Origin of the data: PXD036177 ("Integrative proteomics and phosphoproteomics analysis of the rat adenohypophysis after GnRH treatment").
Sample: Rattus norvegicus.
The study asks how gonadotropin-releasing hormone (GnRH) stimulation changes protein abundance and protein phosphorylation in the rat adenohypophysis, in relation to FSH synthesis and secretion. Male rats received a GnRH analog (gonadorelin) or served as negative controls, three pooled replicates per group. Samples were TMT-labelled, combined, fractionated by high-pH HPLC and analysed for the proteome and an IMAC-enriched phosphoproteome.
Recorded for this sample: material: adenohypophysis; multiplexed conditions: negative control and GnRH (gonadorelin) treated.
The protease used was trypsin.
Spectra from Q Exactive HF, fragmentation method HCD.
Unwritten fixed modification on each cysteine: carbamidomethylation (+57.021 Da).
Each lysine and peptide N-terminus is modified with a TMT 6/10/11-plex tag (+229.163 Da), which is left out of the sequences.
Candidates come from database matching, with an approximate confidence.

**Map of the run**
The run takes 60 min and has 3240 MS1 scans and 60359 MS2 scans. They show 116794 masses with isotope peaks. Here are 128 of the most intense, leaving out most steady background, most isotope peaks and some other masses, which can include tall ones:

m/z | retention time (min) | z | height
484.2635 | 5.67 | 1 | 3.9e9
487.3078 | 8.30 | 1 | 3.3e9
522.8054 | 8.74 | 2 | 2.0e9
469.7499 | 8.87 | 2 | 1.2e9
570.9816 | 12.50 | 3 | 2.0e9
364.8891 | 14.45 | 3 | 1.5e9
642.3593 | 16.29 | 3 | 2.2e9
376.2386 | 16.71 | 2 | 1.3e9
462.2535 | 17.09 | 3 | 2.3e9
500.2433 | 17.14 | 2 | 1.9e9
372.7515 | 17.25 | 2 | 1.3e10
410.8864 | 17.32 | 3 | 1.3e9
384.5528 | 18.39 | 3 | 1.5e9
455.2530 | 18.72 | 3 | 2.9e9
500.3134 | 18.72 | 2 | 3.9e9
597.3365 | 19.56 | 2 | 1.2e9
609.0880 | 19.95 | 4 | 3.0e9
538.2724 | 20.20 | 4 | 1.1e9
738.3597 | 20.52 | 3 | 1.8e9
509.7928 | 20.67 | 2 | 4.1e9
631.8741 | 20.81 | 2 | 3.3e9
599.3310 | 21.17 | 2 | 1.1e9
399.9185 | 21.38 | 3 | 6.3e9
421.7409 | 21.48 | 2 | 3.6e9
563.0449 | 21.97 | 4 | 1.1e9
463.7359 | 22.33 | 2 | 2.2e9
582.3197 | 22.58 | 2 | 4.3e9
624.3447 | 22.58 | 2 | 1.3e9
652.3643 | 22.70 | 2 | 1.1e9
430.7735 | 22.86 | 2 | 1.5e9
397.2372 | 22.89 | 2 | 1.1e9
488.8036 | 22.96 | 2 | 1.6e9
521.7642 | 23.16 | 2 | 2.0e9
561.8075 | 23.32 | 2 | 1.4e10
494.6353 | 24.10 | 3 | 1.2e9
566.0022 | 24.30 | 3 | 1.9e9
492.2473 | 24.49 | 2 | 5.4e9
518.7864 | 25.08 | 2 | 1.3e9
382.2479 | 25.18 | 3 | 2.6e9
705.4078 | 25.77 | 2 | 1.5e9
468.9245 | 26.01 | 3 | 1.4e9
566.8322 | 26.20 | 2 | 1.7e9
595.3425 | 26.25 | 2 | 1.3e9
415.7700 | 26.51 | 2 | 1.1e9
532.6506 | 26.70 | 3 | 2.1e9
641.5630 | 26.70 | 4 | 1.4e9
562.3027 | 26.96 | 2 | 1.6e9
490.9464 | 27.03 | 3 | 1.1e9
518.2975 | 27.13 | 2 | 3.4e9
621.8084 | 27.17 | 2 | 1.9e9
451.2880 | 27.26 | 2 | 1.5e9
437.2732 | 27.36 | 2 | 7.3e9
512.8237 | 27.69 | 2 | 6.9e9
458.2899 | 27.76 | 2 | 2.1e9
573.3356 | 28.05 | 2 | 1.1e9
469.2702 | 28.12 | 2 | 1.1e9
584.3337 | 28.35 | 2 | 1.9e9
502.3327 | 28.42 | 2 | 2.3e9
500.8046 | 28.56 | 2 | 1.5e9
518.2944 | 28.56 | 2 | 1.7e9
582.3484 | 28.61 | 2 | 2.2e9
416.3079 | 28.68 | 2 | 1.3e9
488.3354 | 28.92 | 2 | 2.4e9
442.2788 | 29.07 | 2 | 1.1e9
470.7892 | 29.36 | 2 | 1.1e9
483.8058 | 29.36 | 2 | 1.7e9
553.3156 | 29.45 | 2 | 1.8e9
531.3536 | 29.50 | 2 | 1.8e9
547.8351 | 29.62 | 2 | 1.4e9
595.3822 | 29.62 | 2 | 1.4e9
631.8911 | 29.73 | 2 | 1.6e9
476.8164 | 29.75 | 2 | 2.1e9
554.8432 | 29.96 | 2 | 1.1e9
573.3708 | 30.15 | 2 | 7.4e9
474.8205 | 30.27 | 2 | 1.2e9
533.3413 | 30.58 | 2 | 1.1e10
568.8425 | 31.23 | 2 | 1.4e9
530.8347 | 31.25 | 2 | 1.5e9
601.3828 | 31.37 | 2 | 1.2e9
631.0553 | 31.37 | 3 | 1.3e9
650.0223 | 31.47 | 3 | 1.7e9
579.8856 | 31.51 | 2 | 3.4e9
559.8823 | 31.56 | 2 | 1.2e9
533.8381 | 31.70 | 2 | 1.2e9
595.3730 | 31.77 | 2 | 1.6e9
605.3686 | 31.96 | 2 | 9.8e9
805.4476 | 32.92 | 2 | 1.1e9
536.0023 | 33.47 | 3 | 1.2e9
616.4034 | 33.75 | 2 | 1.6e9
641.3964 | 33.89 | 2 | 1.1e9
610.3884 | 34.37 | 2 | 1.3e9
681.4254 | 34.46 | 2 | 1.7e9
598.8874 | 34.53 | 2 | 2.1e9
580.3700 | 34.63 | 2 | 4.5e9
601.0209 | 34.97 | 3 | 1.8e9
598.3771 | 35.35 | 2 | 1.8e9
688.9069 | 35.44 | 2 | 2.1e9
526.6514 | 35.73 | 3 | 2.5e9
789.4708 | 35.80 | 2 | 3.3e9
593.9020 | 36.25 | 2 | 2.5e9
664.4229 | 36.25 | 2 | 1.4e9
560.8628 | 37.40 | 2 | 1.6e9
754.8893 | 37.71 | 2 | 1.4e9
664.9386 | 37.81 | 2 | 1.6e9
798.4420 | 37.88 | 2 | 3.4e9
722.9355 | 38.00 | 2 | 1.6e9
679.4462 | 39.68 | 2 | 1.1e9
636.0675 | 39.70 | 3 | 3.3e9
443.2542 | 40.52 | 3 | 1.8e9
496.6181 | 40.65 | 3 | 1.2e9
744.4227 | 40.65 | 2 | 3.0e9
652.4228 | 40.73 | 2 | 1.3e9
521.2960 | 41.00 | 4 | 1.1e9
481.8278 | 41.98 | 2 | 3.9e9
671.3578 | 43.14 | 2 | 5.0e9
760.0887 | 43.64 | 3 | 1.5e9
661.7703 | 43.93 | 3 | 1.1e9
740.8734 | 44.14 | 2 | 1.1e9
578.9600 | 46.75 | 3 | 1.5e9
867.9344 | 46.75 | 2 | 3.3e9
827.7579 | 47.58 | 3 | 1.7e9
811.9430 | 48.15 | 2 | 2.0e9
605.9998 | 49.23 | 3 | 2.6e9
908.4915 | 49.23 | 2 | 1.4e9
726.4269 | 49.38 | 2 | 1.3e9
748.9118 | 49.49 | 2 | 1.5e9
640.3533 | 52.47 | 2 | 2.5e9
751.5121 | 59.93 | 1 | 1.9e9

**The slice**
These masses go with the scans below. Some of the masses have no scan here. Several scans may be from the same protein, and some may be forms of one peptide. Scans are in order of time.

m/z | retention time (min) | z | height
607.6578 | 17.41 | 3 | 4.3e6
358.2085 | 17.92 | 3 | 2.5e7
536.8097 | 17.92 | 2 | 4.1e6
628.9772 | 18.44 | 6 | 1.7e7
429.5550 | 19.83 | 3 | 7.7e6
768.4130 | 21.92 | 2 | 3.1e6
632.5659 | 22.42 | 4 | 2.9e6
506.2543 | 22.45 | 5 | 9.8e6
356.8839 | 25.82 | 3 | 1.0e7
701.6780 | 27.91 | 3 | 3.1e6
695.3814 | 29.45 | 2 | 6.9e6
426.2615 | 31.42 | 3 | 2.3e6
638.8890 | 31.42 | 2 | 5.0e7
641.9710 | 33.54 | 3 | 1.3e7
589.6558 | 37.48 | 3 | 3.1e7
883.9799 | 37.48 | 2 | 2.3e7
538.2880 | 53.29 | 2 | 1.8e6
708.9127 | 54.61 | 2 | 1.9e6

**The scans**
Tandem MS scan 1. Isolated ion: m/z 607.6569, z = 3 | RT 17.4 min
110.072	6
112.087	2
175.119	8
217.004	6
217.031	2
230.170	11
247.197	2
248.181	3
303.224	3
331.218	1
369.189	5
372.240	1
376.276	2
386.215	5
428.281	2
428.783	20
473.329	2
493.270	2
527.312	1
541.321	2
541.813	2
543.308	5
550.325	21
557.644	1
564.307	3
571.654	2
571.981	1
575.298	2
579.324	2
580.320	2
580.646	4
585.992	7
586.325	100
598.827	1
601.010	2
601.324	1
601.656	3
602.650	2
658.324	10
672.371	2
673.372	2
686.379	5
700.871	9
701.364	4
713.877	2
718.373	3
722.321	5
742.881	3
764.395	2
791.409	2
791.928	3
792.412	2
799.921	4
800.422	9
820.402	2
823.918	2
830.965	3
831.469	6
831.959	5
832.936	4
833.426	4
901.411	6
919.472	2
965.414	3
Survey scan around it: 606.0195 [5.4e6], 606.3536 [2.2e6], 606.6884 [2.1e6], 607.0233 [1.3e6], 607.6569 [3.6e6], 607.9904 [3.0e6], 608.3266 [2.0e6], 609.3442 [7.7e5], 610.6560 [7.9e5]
What each peak is:
175.12	y1
386.22	y3
372.24	y4^2+
428.78	y5^2+
550.33	y7^2+
331.22	b1
722.32	b4
965.41	b6
718.37	b8^2+
823.92	b10^2+
369.19	y3-17
541.32	y7-18^2+
541.81	y7-17^2+
598.83	y8-18^2+
658.32	b4-64
901.41	b6-64
303.22	a1
586.33	precursor-64^3+
601.66	precursor-18^3+
112.09	Imm-R-17
230.17	tag ion
Peptide call: TM(+15.99)EDQDLKPNR
Estimated confidence: 99%
From: General transcription factor IIH subunit 2 (Gtf2h2, A0JN27)

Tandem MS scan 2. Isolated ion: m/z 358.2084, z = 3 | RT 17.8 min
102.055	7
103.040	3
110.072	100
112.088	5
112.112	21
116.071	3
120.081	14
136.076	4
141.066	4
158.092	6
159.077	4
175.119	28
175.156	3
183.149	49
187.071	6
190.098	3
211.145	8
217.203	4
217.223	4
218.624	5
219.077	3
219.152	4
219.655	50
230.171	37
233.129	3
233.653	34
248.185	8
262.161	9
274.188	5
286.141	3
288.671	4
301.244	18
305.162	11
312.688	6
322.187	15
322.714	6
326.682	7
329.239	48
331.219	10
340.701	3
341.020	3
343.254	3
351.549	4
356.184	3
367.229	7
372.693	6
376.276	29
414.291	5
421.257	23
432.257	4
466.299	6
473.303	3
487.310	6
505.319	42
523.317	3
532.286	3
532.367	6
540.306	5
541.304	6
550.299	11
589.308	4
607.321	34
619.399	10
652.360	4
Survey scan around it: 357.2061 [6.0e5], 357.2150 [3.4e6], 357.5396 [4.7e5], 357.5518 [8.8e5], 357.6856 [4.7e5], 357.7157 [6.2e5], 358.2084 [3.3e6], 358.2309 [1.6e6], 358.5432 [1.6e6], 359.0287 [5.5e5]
What each peak is:
175.12	y1
322.19	y2
421.26	y3
550.30	y4
607.32	y5
372.69	y6^2+
329.24	b1
466.30	b2
233.65	b2^2+
523.32	b3
262.16	b3^2+
652.36	b4
326.68	b4^2+
158.09	y1-17
305.16	y2-17
532.29	y4-18
589.31	y5-18
301.24	a1
159.08	int. GE-28
187.07	int. GE
286.14	int. GEV
102.06	Imm-E
110.07	Imm-H
112.09	Imm-R-17
120.08	Imm-F
230.17	tag ion
Peptide call: VHGEVFR
Estimated confidence: 99%
From: Antigen peptide transporter 1 (Tap1, P36370)

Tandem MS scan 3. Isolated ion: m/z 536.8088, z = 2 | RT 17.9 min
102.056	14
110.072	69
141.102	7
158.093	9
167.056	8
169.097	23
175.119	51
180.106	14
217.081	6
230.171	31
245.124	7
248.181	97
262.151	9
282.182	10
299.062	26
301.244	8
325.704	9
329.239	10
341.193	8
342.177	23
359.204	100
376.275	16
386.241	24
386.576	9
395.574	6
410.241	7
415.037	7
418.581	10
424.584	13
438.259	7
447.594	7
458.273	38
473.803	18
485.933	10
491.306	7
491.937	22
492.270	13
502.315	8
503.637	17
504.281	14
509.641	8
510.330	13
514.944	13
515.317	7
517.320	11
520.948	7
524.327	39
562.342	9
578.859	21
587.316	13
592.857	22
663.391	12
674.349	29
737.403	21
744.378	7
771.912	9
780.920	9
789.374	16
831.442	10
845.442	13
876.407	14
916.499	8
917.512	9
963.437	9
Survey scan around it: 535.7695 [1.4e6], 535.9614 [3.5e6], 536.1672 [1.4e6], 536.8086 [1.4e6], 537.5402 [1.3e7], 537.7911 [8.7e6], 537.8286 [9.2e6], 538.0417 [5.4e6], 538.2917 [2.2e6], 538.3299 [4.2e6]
What each peak is:
175.12	y1
744.38	y6
329.24	b1
158.09	y1-17
301.24	a1
102.06	Imm-E
110.07	Imm-H
230.17	tag ion
Peptide call: VHGEVFR
Estimated confidence: 45%
From: Antigen peptide transporter 1 (Tap1, P36370), if the peptide is right

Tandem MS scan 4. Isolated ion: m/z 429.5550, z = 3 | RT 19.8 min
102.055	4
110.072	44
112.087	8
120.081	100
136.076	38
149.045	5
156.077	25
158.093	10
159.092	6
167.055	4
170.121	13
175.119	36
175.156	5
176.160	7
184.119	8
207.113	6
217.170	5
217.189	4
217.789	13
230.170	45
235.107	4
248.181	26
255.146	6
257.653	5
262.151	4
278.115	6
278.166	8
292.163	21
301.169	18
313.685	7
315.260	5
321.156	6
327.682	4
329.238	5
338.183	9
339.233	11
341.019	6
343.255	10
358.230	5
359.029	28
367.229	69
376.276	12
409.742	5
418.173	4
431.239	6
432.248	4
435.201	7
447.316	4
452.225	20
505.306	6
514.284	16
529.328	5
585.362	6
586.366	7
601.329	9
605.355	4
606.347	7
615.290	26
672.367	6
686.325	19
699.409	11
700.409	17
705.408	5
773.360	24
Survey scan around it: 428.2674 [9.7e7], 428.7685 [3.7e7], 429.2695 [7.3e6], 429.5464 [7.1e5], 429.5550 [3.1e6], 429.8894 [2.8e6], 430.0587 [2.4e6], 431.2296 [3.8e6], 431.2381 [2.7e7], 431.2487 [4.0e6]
What each peak is:
175.12	y1
338.18	y2
452.23	y3
615.29	y4
686.33	y5
773.36	y6
367.23	b1
184.12	b1^2+
257.65	b2^2+
601.33	b3
301.17	b3^2+
672.37	b4
158.09	y1-17
321.16	y2-17
435.20	y3-17
292.16	b3-18^2+
327.68	b4-18^2+
339.23	a1
207.11	int. FS-28
235.11	int. FS
278.12	int. YN
110.07	Imm-H
112.09	Imm-R-17
120.08	Imm-F
136.08	Imm-Y
230.17	tag ion
Peptide call: HFSAYNYR
Estimated confidence: 99%
From: LYR motif containing 4 (Lyrm4, A0ABK0LUW2)

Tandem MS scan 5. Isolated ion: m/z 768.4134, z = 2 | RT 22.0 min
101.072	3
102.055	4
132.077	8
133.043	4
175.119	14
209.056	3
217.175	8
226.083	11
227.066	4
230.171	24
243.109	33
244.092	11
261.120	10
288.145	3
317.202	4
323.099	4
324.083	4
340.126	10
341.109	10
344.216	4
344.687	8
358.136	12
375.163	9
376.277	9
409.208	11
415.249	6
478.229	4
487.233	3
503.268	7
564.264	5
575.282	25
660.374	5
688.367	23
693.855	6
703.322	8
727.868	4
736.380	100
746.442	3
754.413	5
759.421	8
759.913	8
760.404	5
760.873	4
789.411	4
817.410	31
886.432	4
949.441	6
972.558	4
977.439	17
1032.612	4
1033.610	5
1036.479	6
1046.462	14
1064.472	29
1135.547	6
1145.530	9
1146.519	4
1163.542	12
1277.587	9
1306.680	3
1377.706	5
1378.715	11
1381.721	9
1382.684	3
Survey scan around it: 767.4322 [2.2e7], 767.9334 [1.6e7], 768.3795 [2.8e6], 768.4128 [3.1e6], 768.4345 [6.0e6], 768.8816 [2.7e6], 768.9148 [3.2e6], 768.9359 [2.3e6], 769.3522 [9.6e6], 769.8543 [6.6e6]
What each peak is: -
Peptide call: unidentified

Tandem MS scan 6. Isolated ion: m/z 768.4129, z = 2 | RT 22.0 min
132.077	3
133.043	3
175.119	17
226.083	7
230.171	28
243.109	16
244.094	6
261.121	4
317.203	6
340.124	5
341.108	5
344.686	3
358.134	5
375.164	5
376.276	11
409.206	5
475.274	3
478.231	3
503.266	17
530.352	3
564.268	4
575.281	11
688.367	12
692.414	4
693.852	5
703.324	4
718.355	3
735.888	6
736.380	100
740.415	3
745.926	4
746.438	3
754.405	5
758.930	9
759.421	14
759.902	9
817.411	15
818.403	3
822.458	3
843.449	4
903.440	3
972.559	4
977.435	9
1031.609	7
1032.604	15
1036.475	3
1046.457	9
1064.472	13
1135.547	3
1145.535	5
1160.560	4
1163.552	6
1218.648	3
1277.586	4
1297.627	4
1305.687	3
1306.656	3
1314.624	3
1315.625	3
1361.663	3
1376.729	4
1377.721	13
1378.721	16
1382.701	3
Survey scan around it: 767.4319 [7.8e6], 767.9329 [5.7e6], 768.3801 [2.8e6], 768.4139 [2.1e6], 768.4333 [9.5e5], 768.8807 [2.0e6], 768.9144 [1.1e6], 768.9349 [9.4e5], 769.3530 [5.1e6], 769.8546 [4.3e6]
What each peak is:
376.28	y1
972.56	y6
317.20	b1
564.27	b3
903.44	b6
1160.56	b8
759.90	precursor-17^2+
133.04	Imm-C(cam)
230.17	tag ion
Peptide call: SCSPELQQ(+0.98)K
Estimated confidence: 15%
Lower-ranked matches: SCSPELQ(+0.98)QK (10%)
The doubt is over which residue is modified.
From: Carbonyl reductase [NADPH] 1 (Cbr1, P47727), if the peptide is right

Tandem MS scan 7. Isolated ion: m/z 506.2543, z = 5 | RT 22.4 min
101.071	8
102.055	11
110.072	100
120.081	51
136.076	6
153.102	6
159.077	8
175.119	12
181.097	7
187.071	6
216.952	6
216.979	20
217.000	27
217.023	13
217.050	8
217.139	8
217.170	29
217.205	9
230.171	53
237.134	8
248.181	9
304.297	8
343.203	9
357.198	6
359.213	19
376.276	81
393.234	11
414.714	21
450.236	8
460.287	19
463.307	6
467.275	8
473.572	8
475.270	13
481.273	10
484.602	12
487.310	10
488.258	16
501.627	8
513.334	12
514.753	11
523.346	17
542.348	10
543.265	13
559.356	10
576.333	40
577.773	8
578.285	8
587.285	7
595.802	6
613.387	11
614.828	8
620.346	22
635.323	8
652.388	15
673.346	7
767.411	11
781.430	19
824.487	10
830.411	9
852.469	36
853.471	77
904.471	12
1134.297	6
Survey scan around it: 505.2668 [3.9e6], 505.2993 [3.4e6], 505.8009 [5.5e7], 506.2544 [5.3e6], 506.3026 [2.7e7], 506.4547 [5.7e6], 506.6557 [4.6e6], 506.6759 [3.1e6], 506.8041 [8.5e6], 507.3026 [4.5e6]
What each peak is:
376.28	y1
620.35	y3
767.41	y4
904.47	y5
576.33	b4
357.20	b5^2+
414.71	b6^2+
450.24	b7^2+
514.75	b8^2+
543.27	b9^2+
487.31	y2-18
577.77	b10-18^2+
101.07	Imm-Q
102.06	Imm-E
110.07	Imm-H
120.08	Imm-F
230.17	tag ion
Peptide call: FAAGHDAEGSQSHVHFDEK
Estimated confidence: 99%
From: Adipose-secreted signaling protein (Adissp, Q4KM45)

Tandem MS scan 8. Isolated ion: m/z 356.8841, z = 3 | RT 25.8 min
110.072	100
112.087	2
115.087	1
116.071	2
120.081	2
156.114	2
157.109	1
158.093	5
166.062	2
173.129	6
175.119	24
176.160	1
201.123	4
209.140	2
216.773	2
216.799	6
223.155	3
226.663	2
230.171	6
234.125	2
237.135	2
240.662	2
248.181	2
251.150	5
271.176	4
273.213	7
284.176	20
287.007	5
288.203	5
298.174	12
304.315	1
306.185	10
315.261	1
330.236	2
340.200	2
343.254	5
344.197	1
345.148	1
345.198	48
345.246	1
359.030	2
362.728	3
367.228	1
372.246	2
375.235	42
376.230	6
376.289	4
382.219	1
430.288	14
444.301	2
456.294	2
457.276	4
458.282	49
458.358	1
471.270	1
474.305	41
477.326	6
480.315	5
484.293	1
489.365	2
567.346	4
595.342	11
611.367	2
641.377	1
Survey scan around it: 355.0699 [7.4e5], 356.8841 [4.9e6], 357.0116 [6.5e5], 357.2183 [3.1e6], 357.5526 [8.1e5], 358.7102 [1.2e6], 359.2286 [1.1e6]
What each peak is:
175.12	y1
288.20	y2
375.24	y3
474.31	y4
611.37	y5
306.19	y5^2+
362.73	y6^2+
345.20	b1
458.28	b2
595.34	b3
298.17	b3^2+
157.11	y1-18
158.09	y1-17
271.18	y2-17
456.29	y4-18
457.28	y4-17
382.22	b5-18^2+
430.29	a2
567.35	a3
173.13	int. SL-28
201.12	int. SL
209.14	int. HV-28
223.16	int. LH-28
237.14	int. HV
251.15	int. LH
110.07	Imm-H
112.09	Imm-R-17
230.17	tag ion
Peptide call: DLHVSLR
Estimated confidence: 99%
From: Angiotensin-converting enzyme (Ace, P47820)

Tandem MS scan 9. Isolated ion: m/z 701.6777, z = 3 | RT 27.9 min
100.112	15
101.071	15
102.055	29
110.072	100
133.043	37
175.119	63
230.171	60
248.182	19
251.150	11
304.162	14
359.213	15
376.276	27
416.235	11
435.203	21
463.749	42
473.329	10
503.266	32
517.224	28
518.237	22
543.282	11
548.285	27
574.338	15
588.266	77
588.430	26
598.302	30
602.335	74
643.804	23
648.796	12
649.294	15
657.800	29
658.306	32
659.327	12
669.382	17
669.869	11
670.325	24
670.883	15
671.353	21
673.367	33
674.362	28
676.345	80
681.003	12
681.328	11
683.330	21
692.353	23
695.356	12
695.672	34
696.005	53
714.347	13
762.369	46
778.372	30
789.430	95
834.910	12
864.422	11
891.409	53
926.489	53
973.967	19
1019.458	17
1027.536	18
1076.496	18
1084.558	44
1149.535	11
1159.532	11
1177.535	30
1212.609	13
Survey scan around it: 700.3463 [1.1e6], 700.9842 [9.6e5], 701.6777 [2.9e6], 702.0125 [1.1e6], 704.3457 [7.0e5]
What each peak is:
175.12	y1
304.16	y2
435.20	y3
548.29	y4
676.35	y5
789.43	y6
926.49	y7
463.75	y7^2+
1027.54	y8
1084.56	y9
1212.61	y10
359.21	b1
416.24	b2
503.27	b3
602.34	b4
762.37	b5
891.41	b6
1019.46	b7
1076.50	b8
1177.54	b9
657.80	b10^2+
714.35	b11^2+
778.37	b12^2+
834.91	b13^2+
598.30	y10-17^2+
1159.53	b9-18
648.80	b10-18^2+
649.29	b10-17^2+
574.34	a4
1149.54	a9
695.67	precursor-18^3+
696.01	precursor-17^3+
251.15	int. HL
101.07	Imm-Q
102.06	Imm-E
110.07	Imm-H
133.04	Imm-C(cam)
230.17	tag ion
658.31	b10^2+ M+1
Peptide call: EGSVCEQGTHLQLMER
Estimated confidence: 99%
From: Antigen peptide transporter 1 (Tap1, P36370)

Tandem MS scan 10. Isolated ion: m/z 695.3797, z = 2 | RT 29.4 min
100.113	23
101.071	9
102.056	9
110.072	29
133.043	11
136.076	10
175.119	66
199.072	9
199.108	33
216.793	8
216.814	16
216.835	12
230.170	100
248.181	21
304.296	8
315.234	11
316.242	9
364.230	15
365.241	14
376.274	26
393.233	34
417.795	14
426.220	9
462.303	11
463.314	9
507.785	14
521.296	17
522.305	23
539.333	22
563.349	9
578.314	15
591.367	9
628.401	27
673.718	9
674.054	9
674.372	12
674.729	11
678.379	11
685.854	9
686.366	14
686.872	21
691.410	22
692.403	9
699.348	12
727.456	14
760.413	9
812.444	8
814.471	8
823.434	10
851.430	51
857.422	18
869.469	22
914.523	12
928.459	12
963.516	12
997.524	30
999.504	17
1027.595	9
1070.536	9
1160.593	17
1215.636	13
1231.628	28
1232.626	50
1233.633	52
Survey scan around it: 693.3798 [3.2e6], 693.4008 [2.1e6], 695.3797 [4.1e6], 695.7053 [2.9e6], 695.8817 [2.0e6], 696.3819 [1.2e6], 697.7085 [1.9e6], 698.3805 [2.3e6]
What each peak is:
175.12	y1
539.33	y5
812.44	y7
869.47	y8
997.52	y9
393.23	b1
521.30	b2
578.31	b3
851.43	b5
1215.64	b9
522.31	y5-17
674.37	b4-17
365.24	a1
823.43	a5
686.37	precursor-18^2+
686.87	precursor-17^2+
101.07	Imm-Q
133.04	Imm-C(cam)
136.08	Imm-Y
230.17	tag ion
Peptide call: YQGICPPVAR
Estimated confidence: 99%
From: Angiotensin-converting enzyme (Ace, P47820)

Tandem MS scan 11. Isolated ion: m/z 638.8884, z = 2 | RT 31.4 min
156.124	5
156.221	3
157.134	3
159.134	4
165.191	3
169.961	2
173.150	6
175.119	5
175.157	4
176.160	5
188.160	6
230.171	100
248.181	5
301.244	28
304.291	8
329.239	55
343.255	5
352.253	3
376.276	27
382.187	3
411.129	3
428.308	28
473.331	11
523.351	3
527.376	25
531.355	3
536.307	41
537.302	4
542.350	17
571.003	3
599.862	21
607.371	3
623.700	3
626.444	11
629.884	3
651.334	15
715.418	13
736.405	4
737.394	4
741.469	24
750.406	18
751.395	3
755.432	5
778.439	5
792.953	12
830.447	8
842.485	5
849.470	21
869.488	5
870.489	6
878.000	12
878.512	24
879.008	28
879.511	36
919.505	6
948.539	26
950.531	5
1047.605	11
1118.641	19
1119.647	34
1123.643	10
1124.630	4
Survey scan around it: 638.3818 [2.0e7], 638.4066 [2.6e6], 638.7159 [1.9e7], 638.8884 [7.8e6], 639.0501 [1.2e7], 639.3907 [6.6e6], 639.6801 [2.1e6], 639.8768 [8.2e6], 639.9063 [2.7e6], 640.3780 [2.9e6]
What each peak is:
376.28	y1
536.31	y2
651.33	y3
750.41	y4
849.47	y5
948.54	y6
329.24	b1
428.31	b2
527.38	b3
626.44	b4
741.47	b5
301.24	a1
629.88	precursor-18^2+
230.17	tag ion
Peptide call: VVVVDCK
Estimated confidence: 99%
From: Mitochondrial import inner membrane translocase subunit TIM50 (Timm50, D3ZJX5)

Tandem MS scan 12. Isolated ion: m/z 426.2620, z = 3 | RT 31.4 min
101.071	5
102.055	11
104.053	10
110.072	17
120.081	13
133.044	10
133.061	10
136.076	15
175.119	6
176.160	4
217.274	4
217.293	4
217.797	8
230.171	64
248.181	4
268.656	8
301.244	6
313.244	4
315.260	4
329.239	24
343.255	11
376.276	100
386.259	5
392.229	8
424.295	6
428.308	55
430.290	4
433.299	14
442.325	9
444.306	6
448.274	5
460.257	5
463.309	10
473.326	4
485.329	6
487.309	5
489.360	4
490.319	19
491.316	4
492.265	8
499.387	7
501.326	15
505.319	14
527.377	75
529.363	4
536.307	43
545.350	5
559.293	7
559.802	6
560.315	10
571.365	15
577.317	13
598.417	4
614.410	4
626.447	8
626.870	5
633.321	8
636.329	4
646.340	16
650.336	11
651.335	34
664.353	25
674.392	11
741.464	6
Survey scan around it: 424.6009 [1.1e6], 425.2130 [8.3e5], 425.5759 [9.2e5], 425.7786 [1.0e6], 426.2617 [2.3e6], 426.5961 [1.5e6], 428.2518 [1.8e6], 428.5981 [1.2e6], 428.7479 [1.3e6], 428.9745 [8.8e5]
The same neutral mass as scan 11, in a different charge state and at about the same time. The peaks in common include that scan's b1, b2, b3, b4, b5, y1, y2 and y3.
What each peak is:
376.28	y1
536.31	y2
268.66	y2^2+
651.34	y3
329.24	b1
428.31	b2
527.38	b3
626.45	b4
741.46	b5
633.32	y3-18
301.24	a1
499.39	a3
133.04	Imm-C(cam)
230.17	tag ion
Peptide call: VVVVDCK
Estimated confidence: 99%
From: Mitochondrial import inner membrane translocase subunit TIM50 (Timm50, D3ZJX5)

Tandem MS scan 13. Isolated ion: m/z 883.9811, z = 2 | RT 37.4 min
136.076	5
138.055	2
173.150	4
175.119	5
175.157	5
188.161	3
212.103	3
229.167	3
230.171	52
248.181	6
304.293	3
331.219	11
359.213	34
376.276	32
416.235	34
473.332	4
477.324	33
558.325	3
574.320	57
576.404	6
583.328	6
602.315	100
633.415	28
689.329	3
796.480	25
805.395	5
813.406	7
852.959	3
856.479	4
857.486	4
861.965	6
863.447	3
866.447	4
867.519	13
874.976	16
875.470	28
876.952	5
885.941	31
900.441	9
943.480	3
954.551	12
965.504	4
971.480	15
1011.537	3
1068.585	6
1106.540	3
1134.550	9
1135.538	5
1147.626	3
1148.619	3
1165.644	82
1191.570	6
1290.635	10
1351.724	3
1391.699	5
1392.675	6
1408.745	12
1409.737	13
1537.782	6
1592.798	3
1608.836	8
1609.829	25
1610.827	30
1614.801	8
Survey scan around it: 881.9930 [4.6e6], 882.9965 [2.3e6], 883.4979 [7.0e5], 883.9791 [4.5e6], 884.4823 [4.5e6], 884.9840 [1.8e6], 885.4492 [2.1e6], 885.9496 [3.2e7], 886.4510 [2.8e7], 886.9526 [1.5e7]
What each peak is:
376.28	y1
477.32	y2
633.42	y4
796.48	y5
867.52	y6
954.55	y7
1068.59	y8
1165.64	y9
583.33	y9^2+
1351.72	y10
1408.75	y11
359.21	b1
416.24	b2
602.32	b3
813.41	b5
900.44	b6
971.48	b7
1134.55	b8
1191.57	b9
1290.64	b10
1147.63	y9-18
1148.62	y9-17
331.22	a1
574.32	a3
943.48	a7
874.98	precursor-18^2+
875.47	precursor-17^2+
212.10	int. PN
136.08	Imm-Y
230.17	tag ion
1409.74	y11 M+1
Peptide call: EGWPNSAYGVTK
Estimated confidence: 99%
From: Carbonyl reductase [NADPH] 1 (Cbr1, P47727)

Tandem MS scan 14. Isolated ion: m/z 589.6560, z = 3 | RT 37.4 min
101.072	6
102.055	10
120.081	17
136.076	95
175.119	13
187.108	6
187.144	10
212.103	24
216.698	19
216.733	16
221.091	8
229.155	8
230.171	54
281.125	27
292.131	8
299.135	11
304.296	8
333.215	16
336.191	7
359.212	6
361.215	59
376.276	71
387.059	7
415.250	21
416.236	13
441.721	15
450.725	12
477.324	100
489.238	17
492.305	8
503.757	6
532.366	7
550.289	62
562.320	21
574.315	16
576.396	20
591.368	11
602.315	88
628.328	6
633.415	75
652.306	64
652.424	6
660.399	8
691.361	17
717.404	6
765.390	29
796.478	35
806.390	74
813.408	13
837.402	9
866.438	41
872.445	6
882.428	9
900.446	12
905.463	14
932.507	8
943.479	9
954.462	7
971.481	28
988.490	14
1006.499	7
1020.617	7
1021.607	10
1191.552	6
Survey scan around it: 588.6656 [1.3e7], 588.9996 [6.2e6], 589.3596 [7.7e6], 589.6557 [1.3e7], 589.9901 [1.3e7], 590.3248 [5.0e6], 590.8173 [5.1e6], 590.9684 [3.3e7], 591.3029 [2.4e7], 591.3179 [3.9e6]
Same neutral mass as scan 13, at another charge and at about the same time. Shared peaks include that scan's b5, b6, b7, b9, y1, y2, y4 and y5.
What each peak is:
376.28	y1
477.32	y2
576.40	y3
633.42	y4
796.48	y5
359.21	b1
416.24	b2
602.32	b3
813.41	b5
900.45	b6
971.48	b7
1191.55	b9
882.43	b6-18
954.46	b7-17
574.32	a3
872.45	a6
212.10	int. PN
221.09	int. YG
281.13	int. PNS-18
292.13	int. AYG
299.14	int. PNS
102.06	Imm-E
136.08	Imm-Y
230.17	tag ion
Peptide call: EGWPNSAYGVTK
Estimated confidence: 99%
From: Carbonyl reductase [NADPH] 1 (Cbr1, P47727)

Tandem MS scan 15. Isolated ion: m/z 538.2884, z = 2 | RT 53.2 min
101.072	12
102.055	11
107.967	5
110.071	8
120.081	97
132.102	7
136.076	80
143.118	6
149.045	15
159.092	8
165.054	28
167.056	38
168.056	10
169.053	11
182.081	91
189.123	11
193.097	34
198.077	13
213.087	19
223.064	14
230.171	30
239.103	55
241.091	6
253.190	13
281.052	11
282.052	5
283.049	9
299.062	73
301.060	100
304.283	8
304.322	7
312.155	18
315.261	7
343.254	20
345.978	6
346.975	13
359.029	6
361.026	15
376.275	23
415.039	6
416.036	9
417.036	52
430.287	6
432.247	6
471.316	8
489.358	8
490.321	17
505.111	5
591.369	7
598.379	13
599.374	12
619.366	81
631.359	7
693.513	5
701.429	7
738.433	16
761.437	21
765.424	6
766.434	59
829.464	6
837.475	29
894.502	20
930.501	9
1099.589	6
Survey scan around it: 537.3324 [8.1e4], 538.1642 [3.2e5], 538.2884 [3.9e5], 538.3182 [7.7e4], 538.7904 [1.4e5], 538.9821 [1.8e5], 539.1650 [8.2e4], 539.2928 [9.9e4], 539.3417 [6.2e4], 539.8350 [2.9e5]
What each peak is:
182.08	y1
239.10	y2
343.25	b1
490.32	b2
619.37	b3
766.43	b4
837.48	b5
315.26	a1
591.37	a3
102.06	Imm-E
120.08	Imm-F
136.08	Imm-Y
230.17	tag ion
Peptide call: LFEFAGY
Estimated confidence: 98%
From: Arginine--tRNA ligase, cytoplasmic (Rars1, P40329)

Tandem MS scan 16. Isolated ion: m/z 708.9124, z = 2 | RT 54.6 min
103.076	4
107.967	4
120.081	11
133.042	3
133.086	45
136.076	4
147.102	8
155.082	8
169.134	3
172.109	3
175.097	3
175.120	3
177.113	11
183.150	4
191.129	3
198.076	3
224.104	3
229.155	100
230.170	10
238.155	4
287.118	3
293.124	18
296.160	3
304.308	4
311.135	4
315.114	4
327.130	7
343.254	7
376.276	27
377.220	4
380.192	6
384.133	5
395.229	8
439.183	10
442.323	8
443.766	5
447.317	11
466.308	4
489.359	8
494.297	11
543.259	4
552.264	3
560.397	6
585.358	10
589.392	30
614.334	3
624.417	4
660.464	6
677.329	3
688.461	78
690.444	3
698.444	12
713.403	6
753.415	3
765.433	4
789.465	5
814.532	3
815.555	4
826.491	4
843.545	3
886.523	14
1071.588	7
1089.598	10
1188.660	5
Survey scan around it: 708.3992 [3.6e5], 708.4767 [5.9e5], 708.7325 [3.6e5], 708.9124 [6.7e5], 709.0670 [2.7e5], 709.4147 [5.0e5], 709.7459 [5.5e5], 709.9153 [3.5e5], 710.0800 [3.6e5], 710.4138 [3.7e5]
What each peak is:
229.16	y2
343.25	b1
442.32	b2
589.39	b3
688.46	b4
1089.60	b8
1188.66	b9
1071.59	b8-18
660.46	a4
155.08	int. PG
315.11	int. PGC
120.08	Imm-F
133.04	Imm-C(cam)
230.17	tag ion
Peptide call: IVFVPGCSVPL
Estimated confidence: 98%
From: Arginine--tRNA ligase, cytoplasmic (Rars1, P40329)

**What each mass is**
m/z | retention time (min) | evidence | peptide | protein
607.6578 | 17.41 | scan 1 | TM(+15.99)EDQDLKPNR | Gtf2h2
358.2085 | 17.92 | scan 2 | VHGEVFR | Tap1
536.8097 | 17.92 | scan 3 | VHGEVFR (only a guess) | Tap1, if the peptide is right
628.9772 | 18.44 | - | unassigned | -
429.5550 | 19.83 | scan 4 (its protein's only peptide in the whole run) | HFSAYNYR | Lyrm4 (rests on one peptide)
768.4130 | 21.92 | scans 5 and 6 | SCSPELQQ(+0.98)K (only a guess) | Cbr1, if the peptide is right
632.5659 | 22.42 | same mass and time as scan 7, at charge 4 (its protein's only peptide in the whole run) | FAAGHDAEGSQSHVHFDEK | Adissp (rests on one peptide)
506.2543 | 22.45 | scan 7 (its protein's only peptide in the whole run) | FAAGHDAEGSQSHVHFDEK | Adissp (rests on one peptide)
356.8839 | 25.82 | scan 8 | DLHVSLR | Ace
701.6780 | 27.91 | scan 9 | EGSVCEQGTHLQLMER | Tap1
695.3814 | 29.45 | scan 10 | YQGICPPVAR | Ace
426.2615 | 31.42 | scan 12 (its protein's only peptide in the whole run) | VVVVDCK | Timm50 (rests on one peptide)
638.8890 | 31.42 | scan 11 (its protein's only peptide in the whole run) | VVVVDCK | Timm50 (rests on one peptide)
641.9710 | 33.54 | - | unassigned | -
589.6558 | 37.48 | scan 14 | EGWPNSAYGVTK | Cbr1
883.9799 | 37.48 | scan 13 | EGWPNSAYGVTK | Cbr1
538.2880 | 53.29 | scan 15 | LFEFAGY | Rars1
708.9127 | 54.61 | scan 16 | IVFVPGCSVPL | Rars1

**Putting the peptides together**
- Scans 2 and 9: 2 peptides of Antigen peptide transporter 1 (Tap1, P36370). These scans cover residues 237-243 and 694-709 of its 725 residues. Scan 3 may belong here too.
- Scans 8 and 10: 2 peptides of Angiotensin-converting enzyme (Ace, P47820). These scans cover residues 409-415 and 505-514 of its 1313 residues.
- Scans 15 and 16: 2 peptides of Arginine--tRNA ligase, cytoplasmic (Rars1, P40329). These scans cover residues 224-230 and 363-373 of its 660 residues.